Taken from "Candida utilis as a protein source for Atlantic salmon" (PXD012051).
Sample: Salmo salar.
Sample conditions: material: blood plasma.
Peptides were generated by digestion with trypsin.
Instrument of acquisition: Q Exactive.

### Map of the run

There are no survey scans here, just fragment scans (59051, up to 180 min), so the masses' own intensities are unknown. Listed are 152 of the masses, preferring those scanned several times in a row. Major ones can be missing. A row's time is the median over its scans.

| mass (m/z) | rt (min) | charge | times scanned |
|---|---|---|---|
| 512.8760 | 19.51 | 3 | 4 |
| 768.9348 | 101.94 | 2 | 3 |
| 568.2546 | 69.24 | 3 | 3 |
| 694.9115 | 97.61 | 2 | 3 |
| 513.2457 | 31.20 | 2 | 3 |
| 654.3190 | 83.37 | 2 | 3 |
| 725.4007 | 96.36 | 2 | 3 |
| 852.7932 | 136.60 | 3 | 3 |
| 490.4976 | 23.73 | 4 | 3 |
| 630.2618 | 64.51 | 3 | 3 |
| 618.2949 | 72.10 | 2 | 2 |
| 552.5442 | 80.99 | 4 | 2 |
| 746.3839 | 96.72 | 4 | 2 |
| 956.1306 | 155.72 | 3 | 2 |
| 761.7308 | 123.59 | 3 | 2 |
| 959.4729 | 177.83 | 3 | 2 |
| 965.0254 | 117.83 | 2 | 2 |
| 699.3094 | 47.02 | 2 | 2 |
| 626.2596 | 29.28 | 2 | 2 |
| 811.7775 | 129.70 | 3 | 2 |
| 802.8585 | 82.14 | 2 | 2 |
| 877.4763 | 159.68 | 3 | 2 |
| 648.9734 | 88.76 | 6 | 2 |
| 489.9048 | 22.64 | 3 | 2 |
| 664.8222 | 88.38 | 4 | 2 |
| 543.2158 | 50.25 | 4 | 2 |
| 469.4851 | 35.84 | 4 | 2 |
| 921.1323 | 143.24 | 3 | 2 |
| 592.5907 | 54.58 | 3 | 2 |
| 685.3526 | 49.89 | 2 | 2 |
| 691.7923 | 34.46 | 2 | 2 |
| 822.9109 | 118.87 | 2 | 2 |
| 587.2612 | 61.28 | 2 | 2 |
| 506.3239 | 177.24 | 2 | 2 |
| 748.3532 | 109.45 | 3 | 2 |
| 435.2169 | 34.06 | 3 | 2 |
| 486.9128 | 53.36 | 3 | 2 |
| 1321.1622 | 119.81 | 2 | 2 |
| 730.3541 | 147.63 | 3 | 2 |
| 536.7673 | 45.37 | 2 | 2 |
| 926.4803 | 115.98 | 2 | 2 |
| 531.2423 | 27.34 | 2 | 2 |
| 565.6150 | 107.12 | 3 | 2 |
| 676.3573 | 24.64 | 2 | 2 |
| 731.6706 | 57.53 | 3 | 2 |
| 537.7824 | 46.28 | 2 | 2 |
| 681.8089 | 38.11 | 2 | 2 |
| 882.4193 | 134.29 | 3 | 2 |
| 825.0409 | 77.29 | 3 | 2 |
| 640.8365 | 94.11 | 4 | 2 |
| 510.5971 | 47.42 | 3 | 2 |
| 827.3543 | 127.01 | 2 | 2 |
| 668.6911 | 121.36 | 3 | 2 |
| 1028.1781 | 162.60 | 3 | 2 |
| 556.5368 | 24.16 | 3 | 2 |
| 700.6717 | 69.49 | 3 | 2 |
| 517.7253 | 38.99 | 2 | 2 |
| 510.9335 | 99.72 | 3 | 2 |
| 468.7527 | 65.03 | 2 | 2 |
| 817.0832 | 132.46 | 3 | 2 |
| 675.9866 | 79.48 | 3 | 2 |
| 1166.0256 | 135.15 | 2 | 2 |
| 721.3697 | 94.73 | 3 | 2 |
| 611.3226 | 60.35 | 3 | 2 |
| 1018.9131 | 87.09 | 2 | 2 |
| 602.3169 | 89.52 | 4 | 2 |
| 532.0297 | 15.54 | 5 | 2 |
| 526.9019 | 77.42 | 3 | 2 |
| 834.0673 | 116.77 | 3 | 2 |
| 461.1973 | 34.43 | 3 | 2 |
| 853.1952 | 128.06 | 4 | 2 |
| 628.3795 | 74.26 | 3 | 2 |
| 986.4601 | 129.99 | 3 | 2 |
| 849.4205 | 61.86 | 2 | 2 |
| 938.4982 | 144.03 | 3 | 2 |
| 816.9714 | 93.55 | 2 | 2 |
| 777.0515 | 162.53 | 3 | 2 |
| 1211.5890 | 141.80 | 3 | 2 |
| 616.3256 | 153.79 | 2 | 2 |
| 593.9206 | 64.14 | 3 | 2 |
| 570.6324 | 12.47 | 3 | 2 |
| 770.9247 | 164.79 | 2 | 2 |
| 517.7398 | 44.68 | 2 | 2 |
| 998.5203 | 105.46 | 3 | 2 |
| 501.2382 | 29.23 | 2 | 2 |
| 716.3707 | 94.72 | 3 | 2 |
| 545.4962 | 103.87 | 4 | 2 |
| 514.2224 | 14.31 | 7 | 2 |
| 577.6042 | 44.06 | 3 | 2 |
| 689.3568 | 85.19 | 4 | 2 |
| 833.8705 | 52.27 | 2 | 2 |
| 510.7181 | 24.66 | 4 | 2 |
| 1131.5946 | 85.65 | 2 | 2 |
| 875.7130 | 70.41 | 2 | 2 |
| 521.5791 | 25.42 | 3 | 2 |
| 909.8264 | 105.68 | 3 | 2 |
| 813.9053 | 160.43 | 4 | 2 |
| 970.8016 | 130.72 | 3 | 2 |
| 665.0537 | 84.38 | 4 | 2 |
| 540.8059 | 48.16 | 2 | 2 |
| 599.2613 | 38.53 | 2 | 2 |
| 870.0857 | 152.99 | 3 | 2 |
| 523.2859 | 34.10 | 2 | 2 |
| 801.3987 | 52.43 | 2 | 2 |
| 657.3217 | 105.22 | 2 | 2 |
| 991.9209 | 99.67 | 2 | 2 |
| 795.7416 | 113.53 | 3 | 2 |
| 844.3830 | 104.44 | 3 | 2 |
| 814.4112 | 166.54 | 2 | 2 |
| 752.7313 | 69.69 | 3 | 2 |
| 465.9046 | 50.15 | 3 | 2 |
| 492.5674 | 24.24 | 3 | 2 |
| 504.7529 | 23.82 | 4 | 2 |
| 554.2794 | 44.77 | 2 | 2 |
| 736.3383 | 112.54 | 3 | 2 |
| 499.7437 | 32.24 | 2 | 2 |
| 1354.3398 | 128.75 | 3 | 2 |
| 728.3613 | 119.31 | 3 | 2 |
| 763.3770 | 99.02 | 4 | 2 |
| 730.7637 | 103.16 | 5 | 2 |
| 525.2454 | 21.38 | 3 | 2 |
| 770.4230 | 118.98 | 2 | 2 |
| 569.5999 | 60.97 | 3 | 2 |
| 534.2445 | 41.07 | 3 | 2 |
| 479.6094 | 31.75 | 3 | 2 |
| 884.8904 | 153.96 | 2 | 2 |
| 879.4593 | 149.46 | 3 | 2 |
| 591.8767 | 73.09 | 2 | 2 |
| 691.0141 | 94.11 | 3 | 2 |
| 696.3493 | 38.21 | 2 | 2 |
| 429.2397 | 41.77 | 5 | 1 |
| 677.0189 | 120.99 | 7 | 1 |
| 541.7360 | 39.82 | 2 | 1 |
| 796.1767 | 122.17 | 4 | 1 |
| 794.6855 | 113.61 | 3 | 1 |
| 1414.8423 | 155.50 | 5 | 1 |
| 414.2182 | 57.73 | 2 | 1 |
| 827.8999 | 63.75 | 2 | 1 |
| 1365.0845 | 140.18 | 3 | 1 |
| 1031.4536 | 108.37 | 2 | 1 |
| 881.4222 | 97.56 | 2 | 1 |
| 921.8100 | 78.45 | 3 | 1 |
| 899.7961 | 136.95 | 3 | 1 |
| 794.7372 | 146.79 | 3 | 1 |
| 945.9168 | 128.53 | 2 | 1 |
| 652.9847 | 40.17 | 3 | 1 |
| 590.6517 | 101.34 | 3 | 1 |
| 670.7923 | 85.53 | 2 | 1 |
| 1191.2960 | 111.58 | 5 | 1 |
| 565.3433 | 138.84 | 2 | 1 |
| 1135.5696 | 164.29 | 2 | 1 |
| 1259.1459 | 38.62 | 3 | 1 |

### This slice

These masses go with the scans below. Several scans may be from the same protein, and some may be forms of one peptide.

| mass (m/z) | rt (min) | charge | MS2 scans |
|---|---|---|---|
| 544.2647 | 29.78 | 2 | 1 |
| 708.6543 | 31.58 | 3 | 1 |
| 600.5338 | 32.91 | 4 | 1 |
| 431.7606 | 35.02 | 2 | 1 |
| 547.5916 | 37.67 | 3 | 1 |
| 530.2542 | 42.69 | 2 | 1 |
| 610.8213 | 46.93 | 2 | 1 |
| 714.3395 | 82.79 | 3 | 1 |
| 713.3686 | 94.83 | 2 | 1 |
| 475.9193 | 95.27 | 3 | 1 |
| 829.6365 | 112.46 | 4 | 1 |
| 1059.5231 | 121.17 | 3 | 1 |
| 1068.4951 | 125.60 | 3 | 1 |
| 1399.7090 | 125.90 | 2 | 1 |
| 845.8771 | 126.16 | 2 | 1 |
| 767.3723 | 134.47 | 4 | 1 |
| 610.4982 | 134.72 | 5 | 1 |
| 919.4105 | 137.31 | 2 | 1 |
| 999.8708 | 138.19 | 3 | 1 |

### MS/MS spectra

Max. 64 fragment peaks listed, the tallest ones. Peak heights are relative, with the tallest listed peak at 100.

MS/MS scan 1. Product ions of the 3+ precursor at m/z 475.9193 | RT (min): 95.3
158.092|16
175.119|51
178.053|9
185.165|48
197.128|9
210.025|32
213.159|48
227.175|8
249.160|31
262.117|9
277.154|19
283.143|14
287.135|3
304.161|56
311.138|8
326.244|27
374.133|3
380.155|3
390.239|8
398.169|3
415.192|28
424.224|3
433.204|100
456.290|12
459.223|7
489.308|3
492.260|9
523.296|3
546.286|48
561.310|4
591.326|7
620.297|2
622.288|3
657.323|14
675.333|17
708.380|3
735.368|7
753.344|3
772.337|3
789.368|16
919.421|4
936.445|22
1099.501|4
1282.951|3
Best candidate: VLLYFNEIEER at M+1
ID confidence: near certain, 99%
From: Complement C4 (LOC106573398, A0ABM3EVL7)
Ions assigned:
158.092,y1-NH3
175.119,y1
185.165,a2
213.159,b2
227.175,int LL
249.160,int LY-CO
262.117,int FN
277.154,int LY
283.143,int YF-CO
287.135,y2-NH3
304.161,y2
311.138,int YF
326.244,b3
390.239,int LLY
415.192,y3-H2O
424.224,int LYF
433.204,y3
489.308,b4
546.286,y4
657.323,y5-H2O
675.333,y5
772.337,y6-NH3
789.368,y6
919.421,y7-NH3
936.445,y7
1099.501,y8

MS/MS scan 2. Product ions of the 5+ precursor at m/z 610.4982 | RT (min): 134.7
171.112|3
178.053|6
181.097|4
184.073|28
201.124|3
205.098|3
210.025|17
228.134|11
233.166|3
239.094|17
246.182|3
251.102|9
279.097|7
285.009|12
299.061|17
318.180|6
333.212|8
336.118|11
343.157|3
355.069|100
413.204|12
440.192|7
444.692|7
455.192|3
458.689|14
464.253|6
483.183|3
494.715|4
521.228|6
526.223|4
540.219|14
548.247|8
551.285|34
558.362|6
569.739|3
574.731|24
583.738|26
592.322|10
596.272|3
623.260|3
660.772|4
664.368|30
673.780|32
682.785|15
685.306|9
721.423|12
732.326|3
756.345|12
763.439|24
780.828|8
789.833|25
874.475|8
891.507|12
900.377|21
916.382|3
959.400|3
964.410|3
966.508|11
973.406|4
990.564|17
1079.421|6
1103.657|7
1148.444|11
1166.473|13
Best candidate: DRFEHAC(cam)YSPTVDYGFIVQVISMSVK
ID confidence: near certain, 99%
From: Complement C4 (LOC106573398, A0ABM3EVL7)
Ions assigned:
201.124,int TV
205.098,int GF
228.134,int VQ
246.182,y2
251.102,int YS
279.097,int DY
318.180,int GFI
333.212,y3
336.118,int DYG
343.157,b5++
413.204,int PTVD
458.689,b7++
464.253,y4
540.219,b8++
548.247,b4
551.285,y5
574.731,b9-H2O++
583.738,b9++
623.260,b10-H2O++
664.368,y6
673.780,b11-H2O++
682.785,b11++
685.306,b5
732.326,b12++
756.345,b6
763.439,y7
780.828,b13-H2O++
789.833,b13++
874.475,y8-NH3
891.507,y8
916.382,b7
964.410,b16-H2O++
973.406,b16++
990.564,y9
1079.421,b8
1103.657,y10
1148.444,b9-H2O
1166.473,b9

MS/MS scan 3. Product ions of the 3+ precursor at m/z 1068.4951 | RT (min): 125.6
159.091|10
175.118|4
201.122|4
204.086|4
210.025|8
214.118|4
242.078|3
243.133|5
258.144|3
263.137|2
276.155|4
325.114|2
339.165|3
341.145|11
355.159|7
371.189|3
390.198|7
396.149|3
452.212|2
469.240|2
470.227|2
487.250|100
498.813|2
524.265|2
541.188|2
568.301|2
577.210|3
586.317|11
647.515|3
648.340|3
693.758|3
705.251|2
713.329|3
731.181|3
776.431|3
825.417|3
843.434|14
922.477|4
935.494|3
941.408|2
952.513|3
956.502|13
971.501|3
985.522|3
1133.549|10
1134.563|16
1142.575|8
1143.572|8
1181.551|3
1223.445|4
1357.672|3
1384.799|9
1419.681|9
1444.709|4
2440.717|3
Best candidate: DGSTTDSNGQM(ox)QYLLESNTWIEQVPNEK at M+3
ID confidence: likely, 65%
Not ruled out: DGSTTDSN(deam)GQM(ox)QYLLESNTWIEQVPNEK at M+2 [long shot, 20%]
Deamidation and a 13C precursor both add about 1 Da.
From: Complement C4 (LOC106573398, A0ABM3EVL7)
Ions assigned (first sequence):
159.091,imm W
242.078,b3-H2O
243.133,int LE
258.144,y2-H2O
276.155,y2
341.145,int PNE
390.198,y3
469.240,y4-H2O
470.227,y4-NH3
487.250,y4
577.210,b6
586.317,y5
825.417,y7-H2O
956.502,y8
1142.575,y9
1143.572,y9 iso1
1357.672,y11
1444.709,y12

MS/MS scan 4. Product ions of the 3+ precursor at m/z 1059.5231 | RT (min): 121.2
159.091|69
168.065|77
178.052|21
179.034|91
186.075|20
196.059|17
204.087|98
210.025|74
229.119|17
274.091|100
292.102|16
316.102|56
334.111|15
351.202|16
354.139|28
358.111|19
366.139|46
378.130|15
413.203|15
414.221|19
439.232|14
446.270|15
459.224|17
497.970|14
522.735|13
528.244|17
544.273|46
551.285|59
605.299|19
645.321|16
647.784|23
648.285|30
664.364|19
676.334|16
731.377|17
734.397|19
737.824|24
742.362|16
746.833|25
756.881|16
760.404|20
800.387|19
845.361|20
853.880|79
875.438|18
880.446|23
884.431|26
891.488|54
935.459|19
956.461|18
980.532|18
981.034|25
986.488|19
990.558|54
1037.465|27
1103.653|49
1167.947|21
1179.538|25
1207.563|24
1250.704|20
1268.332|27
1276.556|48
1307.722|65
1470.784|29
Relative to scan 2, the neutral mass is about 128.09 Da heavier. Shared peaks include that scan's y5, y6, y8, y9 and y10. Moved by the same mass, divided by the ion's charge: that scan's b4 to 676.334 (b5 here), b6 to 884.431 (b7 here), b7++ to 522.735 (b8++ here), b9++ to 647.784 (b10++ here), b11++ to 746.833 (b12++ here).
Best candidate: KDRFEHAC(cam)YSPTVDYGFIVQVISMSVK
ID confidence: near certain, 99%
From: Complement C4 (LOC106573398, A0ABM3EVL7)
Ions assigned:
413.203,int PTVD
522.735,b8++
551.285,y5
647.784,b10++
648.285,b10++ iso1
664.364,y6
676.334,b5
737.824,b12-H2O++
746.833,b12++
845.361,b14-NH3++
853.880,b14++
884.431,b7
891.488,y8
990.558,y9
1037.465,b17++
1103.653,y10
1207.563,b20++
1250.704,y11
1276.556,b10-H2O
1307.722,y12
1470.784,y13

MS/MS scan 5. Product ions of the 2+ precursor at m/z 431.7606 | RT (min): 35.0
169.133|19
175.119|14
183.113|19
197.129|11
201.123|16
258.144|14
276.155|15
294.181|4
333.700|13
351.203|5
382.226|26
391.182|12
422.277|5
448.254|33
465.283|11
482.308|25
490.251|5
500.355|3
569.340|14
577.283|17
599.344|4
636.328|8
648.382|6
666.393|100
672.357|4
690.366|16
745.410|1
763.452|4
Best candidate: VPPSPPLR
ID confidence: near certain, 99%
From: Mannan-binding lectin serine protease 2 (LOC106597909, A0A1S3QWE3)
Ions assigned:
169.133,a2
175.119,y1
197.129,b2
294.181,b3
333.700,y6++
382.226,y7++
465.283,y4-NH3
482.308,y4
569.340,y5
648.382,y6-H2O
666.393,y6
763.452,y7
Another precursor seems to contribute: AVLSVDEK (2+, m/z 430.74): y2 276.155, y3 391.182, y4 490.251, y5 577.283, y6 690.366

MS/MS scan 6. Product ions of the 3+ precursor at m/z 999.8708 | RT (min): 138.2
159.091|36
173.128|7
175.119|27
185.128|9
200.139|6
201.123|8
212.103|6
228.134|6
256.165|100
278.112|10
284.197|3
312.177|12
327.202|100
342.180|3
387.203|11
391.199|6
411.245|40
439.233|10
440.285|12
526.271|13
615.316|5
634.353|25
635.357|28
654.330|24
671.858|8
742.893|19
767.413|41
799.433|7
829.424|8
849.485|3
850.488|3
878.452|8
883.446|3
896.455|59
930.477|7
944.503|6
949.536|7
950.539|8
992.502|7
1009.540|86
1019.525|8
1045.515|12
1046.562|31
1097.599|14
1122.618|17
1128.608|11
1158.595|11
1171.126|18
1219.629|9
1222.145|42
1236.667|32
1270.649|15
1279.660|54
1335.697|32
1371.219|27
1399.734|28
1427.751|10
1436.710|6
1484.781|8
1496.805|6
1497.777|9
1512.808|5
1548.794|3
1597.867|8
Best candidate: no confident match

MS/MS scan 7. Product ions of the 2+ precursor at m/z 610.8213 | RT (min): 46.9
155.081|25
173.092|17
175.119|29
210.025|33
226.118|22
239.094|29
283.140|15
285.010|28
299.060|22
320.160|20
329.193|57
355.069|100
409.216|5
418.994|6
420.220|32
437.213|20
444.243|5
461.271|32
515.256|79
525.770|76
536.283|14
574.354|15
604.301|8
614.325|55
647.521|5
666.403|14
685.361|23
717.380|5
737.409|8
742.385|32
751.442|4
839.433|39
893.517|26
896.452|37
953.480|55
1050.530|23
Best candidate: GLPGGPGAVGEPGR
ID confidence: near certain, 99%
From: Collagen alpha-2(I) chain isoform X1 (LOC106588939, A0A1S3Q205)
Ions assigned:
155.081,int PG
175.119,y1
226.118,int PGA
283.140,int GPGA
329.193,y3
420.220,y9++
437.213,int PGGPGA
515.256,y5
525.770,y12++
536.283,b7
614.325,y6
685.361,y7
742.385,y8
839.433,y9
896.452,y10
953.480,y11
1050.530,y12

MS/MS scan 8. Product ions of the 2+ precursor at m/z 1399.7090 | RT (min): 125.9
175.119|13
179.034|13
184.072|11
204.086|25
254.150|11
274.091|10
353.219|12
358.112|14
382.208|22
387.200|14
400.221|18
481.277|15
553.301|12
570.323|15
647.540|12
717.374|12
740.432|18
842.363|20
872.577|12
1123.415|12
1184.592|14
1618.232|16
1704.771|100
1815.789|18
Best candidate: AVQTVAIGLLQPAPATFYDYYEPDR
ID confidence: very likely, 90%
From: Complement C4 (LOC106573398, A0ABM3EVL7)
Ions assigned:
175.119,y1
382.208,b4-H2O
387.200,y3
400.221,b4
481.277,b5-H2O
553.301,b6-NH3
570.323,b6
740.432,b8
842.363,y6
1704.771,y14
1815.789,y15-NH3

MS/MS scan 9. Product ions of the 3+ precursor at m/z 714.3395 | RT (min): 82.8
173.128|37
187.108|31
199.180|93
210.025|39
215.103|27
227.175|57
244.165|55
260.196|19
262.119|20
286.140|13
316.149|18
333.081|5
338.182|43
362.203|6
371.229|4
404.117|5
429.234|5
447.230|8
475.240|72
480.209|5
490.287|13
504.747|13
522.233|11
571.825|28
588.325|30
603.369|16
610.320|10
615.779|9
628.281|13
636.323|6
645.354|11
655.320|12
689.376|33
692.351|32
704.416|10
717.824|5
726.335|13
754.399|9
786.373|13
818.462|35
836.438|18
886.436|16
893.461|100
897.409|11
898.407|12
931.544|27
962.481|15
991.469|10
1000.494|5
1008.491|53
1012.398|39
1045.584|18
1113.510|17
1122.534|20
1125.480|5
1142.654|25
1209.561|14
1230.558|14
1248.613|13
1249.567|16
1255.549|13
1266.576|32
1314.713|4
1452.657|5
Best candidate: ILFNSDGQGSNN(deam)GFTIHYR
ID confidence: near certain, 99%
From: Mannan-binding lectin serine protease 2 (LOC106597909, A0A1S3QWE3)
Ions assigned:
199.180,a2
227.175,b2
262.119,int FN
338.182,y2
447.230,y7++
475.240,y3
504.747,y8++
588.325,y4
689.376,y5
717.824,y13-NH3++
726.335,y13++
836.438,y6
893.461,y7
991.469,y8-NH3
1008.491,y8
1122.534,y9
1209.561,y10
1249.567,y11-NH3
1266.576,y11

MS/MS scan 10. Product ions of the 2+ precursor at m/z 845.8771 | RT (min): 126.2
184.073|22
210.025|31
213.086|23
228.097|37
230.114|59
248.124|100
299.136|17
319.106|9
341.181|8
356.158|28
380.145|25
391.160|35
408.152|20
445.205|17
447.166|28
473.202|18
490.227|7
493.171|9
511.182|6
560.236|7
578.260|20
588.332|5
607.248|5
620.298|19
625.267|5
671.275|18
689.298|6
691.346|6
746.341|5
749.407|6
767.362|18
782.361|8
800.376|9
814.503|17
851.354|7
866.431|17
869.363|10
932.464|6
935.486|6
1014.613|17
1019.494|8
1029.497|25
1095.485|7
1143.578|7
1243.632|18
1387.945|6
Best candidate: QDFVSEYMLIGC(cam)TQ
ID confidence: near certain, 99%
From: Complement C4 (LOC106573398, A0ABM3EVL7)
Ions assigned:
230.114,y2-H2O
248.124,y2
319.106,int GC(cam)T
380.145,int SEY
391.160,b3
408.152,y3
447.166,y4-H2O
473.202,b4-NH3
490.227,b4
511.182,int SEYM
560.236,b5-NH3
578.260,y5
691.346,y6
851.354,b7-H2O
869.363,b7
1095.485,b9-H2O

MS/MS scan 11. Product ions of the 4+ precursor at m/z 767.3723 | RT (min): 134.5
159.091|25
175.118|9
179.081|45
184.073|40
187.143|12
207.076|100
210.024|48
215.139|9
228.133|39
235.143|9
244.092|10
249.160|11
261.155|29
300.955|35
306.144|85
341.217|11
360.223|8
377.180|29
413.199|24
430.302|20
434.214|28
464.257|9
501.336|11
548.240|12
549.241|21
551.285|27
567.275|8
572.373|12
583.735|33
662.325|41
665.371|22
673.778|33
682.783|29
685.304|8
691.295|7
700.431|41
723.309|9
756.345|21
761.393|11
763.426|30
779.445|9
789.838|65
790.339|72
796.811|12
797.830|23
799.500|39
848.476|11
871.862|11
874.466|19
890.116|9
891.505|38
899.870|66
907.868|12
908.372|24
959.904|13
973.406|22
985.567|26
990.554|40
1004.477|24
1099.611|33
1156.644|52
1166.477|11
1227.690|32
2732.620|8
Best candidate: DRFEHAC(cam)YSP(ox)TVDYGFIVQVISMSVK at M+2
ID confidence: very likely, 90%
From: Complement C4 (LOC106573398, A0ABM3EVL7)
Ions assigned:
464.257,y4
548.240,b4
549.241,b4 iso1
551.285,y5
583.735,b9++
685.304,b5
756.345,b6
763.426,y7
797.830,b13++
874.466,y8-NH3
891.505,y8
907.868,b15++
908.372,b15++ iso1
990.554,y9
1166.477,b9

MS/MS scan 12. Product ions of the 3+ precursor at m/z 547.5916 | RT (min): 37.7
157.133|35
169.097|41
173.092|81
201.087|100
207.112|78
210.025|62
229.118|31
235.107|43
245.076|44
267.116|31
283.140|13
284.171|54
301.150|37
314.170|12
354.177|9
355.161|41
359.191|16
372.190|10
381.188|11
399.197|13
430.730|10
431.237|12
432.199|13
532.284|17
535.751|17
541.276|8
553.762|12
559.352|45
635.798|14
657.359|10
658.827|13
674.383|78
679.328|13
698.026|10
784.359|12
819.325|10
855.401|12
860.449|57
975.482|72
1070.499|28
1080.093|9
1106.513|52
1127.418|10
Best candidate: NSVAYMDGEN(deam)GNLKK
ID confidence: very likely, 95%
From: Collagen alpha-2(I) chain isoform X1 (LOC106588939, A0A1S3Q205)
Ions assigned:
283.140,b3-H2O
301.150,b3
354.177,b4-H2O
355.161,b4-NH3
372.190,b4
430.730,y8++
553.762,y10++
559.352,y5
657.359,y6-NH3
674.383,y6
860.449,y8
975.482,y9
1106.513,y10

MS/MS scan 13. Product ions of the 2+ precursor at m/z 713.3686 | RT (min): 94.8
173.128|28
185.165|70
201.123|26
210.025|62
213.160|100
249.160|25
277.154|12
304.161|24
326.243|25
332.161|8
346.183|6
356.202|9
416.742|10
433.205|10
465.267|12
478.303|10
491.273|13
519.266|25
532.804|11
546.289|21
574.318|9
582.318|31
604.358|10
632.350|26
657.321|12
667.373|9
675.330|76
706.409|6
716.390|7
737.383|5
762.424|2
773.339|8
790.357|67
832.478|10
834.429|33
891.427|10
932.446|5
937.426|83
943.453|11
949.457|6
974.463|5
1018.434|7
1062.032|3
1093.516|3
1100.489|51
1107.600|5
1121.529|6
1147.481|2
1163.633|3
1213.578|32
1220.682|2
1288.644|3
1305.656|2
Best candidate: VLLYFN(deam)EIEER
ID confidence: near certain, 99%
From: Complement C4 (LOC106573398, A0ABM3EVL7)
Ions assigned:
185.165,a2
213.160,b2
249.160,int LY-CO
277.154,int LY
304.161,y2
326.243,b3
433.205,y3
546.289,y4
657.321,y5-H2O
675.330,y5
790.357,y6
937.426,y7
1100.489,y8
1213.578,y9

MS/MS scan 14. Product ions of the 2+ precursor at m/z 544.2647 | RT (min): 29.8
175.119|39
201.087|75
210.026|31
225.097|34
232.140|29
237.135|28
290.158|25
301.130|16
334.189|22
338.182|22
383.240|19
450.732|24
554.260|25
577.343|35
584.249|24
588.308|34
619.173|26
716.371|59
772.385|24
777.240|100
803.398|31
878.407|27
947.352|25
Best candidate: EGPSGAAGLDGR at M+1
ID confidence: near certain, 99%
From: Collagen alpha-2(I) chain isoform X1 (LOC106588939, A0A1S3Q205)
Ions assigned:
175.119,y1
232.140,y2
450.732,y10++
588.308,y6
716.371,y8
803.398,y9

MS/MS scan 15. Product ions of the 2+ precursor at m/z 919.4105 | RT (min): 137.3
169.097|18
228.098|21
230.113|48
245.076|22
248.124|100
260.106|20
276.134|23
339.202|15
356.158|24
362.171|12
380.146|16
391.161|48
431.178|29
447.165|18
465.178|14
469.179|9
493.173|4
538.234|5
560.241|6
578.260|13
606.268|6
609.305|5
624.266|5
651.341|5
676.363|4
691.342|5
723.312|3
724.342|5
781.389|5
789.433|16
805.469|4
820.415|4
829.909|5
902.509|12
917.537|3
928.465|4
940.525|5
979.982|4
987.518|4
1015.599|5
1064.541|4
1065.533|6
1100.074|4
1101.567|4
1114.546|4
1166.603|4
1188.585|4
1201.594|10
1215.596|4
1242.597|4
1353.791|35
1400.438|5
Relative to scan 10, this peptide measures about 147.07 Da heavier. The peaks in common include scan 10's y2, y5 and y6. Moved by the same mass: scan 10's b3 to 538.234 (b4 here).
Best candidate: FQDFVSEYMLIGC(cam)TQ
ID confidence: near certain, 99%
From: Complement C4 (LOC106573398, A0ABM3EVL7)
Ions assigned:
230.113,y2-H2O
248.124,y2
276.134,b2
362.171,int DFV
380.146,int SEY
391.161,b3
447.165,y4-H2O
465.178,y4
538.234,b4
560.241,y5-H2O
578.260,y5
691.342,y6

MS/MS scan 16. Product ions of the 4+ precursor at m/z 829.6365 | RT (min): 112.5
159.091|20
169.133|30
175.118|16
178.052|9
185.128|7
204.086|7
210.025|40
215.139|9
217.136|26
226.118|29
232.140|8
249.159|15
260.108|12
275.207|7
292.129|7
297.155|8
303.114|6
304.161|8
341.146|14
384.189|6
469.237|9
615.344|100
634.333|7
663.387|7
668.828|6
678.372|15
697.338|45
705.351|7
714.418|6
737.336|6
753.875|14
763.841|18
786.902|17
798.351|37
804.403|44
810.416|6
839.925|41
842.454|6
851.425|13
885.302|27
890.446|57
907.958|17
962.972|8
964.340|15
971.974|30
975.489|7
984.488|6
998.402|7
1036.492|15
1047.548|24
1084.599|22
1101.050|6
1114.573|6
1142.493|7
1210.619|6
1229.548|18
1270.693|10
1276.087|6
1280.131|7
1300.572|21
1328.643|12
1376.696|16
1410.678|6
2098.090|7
Best candidate: DGSTTDSN(deam)GQMQYLLESNTWIEQVPNEKK at M+2
ID confidence: very likely, 85%
From: Complement C4 (LOC106573398, A0ABM3EVL7)
Ions assigned:
159.091,imm W
275.207,y2
341.146,int PNE
469.237,int PNEK
615.344,y5
714.418,y6
786.902,y13++
851.425,y14++
907.958,y15++
964.340,b10
1084.599,y9

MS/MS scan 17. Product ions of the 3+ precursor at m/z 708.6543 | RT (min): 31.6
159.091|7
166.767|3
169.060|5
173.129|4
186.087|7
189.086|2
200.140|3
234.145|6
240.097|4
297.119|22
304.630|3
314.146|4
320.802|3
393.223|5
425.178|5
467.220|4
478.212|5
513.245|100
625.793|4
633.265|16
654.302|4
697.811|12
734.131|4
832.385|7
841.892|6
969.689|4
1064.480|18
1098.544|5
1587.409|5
Best candidate: EGQQSTVSGWGGTENKDESK
ID confidence: very likely, 90%
From: Mannan-binding lectin serine protease 2 (LOC106597909, A0A1S3QWE3)
Ions assigned:
159.091,imm W
169.060,b2-H2O
234.145,y2
297.119,b3-H2O
314.146,int GQQ
425.178,b4-H2O
467.220,y8-NH3++
478.212,y4
625.793,y11++
654.302,y12++
697.811,y13++
832.385,y16-H2O++
1064.480,y10

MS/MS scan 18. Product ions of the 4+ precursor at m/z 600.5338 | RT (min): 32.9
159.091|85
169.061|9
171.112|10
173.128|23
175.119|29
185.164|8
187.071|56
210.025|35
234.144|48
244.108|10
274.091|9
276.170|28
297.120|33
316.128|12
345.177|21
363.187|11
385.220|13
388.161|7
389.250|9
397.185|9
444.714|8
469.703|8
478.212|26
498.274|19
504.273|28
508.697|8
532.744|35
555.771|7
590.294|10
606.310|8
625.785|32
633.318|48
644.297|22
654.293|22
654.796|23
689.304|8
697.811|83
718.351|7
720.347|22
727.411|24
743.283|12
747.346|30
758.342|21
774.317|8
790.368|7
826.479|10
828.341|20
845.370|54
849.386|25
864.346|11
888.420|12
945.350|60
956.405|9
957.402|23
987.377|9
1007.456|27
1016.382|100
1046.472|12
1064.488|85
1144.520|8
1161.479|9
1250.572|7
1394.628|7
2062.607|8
Relative to scan 17, the neutral mass is about 275.17 Da heavier. Recurring here: scan 17's y2, y4, y10, y11++, y12++ and y13++.
Best candidate: FKEGQQSTVSGWGGTENKDESK
ID confidence: near certain, 99%
From: Mannan-binding lectin serine protease 2 (LOC106597909, A0A1S3QWE3)
Ions assigned:
159.091,imm W
169.061,int EG-H2O
187.071,int EG
234.144,y2
244.108,int GW
276.170,b2
345.177,y3-H2O
363.187,y3
388.161,int SGWG
444.714,b8-H2O++
478.212,y4
532.744,y10++
590.294,b5
606.310,y5
625.785,y11++
654.293,y12++
654.796,y12++ iso1
689.304,y13-NH3++
697.811,y13++
718.351,b6
720.347,y6
747.346,y14++
849.386,y7
888.420,b8-H2O
1007.456,y9
1046.472,y10-H2O
1064.488,y10
1250.572,y11
1394.628,y13

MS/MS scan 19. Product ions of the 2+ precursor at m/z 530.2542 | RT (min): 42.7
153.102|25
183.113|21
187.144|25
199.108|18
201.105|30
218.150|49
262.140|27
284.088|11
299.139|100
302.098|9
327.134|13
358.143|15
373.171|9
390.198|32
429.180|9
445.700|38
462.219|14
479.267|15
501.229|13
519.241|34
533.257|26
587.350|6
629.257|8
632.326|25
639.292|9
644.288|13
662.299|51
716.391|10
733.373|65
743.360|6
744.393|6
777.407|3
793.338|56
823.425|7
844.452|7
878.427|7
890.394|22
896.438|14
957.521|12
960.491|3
Best candidate: YYTLEGDAK
ID confidence: near certain, 99%
From: Mannan-binding lectin serine protease 2 (LOC106597909, A0A1S3QWE3)
Ions assigned:
218.150,y2
284.088,int EGD-H2O
299.139,a2
302.098,int EGD
327.134,b2
373.171,y4-NH3
390.198,y4
501.229,y5-H2O
519.241,y5
632.326,y6
733.373,y7
878.427,y8-H2O
896.438,y8

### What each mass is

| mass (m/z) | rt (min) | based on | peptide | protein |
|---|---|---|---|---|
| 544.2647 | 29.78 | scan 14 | EGPSGAAGLDGR at M+1 | Collagen alpha-2(I) chain isoform X1 (A0A1S3Q205) |
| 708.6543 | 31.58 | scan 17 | EGQQSTVSGWGGTENKDESK | Mannan-binding lectin serine protease 2 (A0A1S3QWE3) |
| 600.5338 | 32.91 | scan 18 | FKEGQQSTVSGWGGTENKDESK | Mannan-binding lectin serine protease 2 (A0A1S3QWE3) |
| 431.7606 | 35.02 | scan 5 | VPPSPPLR | Mannan-binding lectin serine protease 2 (A0A1S3QWE3) |
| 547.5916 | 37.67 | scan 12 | NSVAYMDGEN(deam)GNLKK | Collagen alpha-2(I) chain isoform X1 (A0A1S3Q205) |
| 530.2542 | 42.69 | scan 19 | YYTLEGDAK | Mannan-binding lectin serine protease 2 (A0A1S3QWE3) |
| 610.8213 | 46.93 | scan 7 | GLPGGPGAVGEPGR | Collagen alpha-2(I) chain isoform X1 (A0A1S3Q205) |
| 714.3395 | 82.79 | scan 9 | ILFNSDGQGSNN(deam)GFTIHYR | Mannan-binding lectin serine protease 2 (A0A1S3QWE3) |
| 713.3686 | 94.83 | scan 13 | VLLYFN(deam)EIEER | Complement C4 (A0ABM3EVL7) |
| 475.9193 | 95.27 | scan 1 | VLLYFNEIEER at M+1 | Complement C4 (A0ABM3EVL7) |
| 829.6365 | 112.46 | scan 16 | DGSTTDSN(deam)GQMQYLLESNTWIEQVPNEKK at M+2 | Complement C4 (A0ABM3EVL7) |
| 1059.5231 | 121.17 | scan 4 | KDRFEHAC(cam)YSPTVDYGFIVQVISMSVK | Complement C4 (A0ABM3EVL7) |
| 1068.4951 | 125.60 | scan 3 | DGSTTDSNGQM(ox)QYLLESNTWIEQVPNEK at M+3 (uncertain) | Complement C4 (A0ABM3EVL7) |
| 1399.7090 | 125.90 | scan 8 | AVQTVAIGLLQPAPATFYDYYEPDR | Complement C4 (A0ABM3EVL7) |
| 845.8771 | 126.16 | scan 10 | QDFVSEYMLIGC(cam)TQ | Complement C4 (A0ABM3EVL7) |
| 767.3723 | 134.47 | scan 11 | DRFEHAC(cam)YSP(ox)TVDYGFIVQVISMSVK at M+2 | Complement C4 (A0ABM3EVL7) |
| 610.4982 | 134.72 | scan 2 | DRFEHAC(cam)YSPTVDYGFIVQVISMSVK | Complement C4 (A0ABM3EVL7) |
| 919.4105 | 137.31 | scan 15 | FQDFVSEYMLIGC(cam)TQ | Complement C4 (A0ABM3EVL7) |
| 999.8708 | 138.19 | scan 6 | no label | - |

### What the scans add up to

- Scans 1, 2, 3, 4, 8, 10, 11, 13, 15 and 16: 8 peptides of Complement C4 (LOC106573398, A0ABM3EVL7). These scans cover residues 1504-1514, 1521-1545, 1591-1617, 1669-1697 and 1710-1724 of its 1724 residues.
- Scans 5, 9, 17, 18 and 19: 5 peptides of Mannan-binding lectin serine protease 2 (LOC106597909, A0A1S3QWE3). These scans cover residues 253-260, 268-286, 387-395 and 557-578 of its 696 residues.
- Scans 7, 12 and 14: 3 peptides of Collagen alpha-2(I) chain isoform X1 (LOC106588939, A0A1S3Q205). These scans cover residues 459-470, 877-890 and 1264-1278 of its 1356 residues.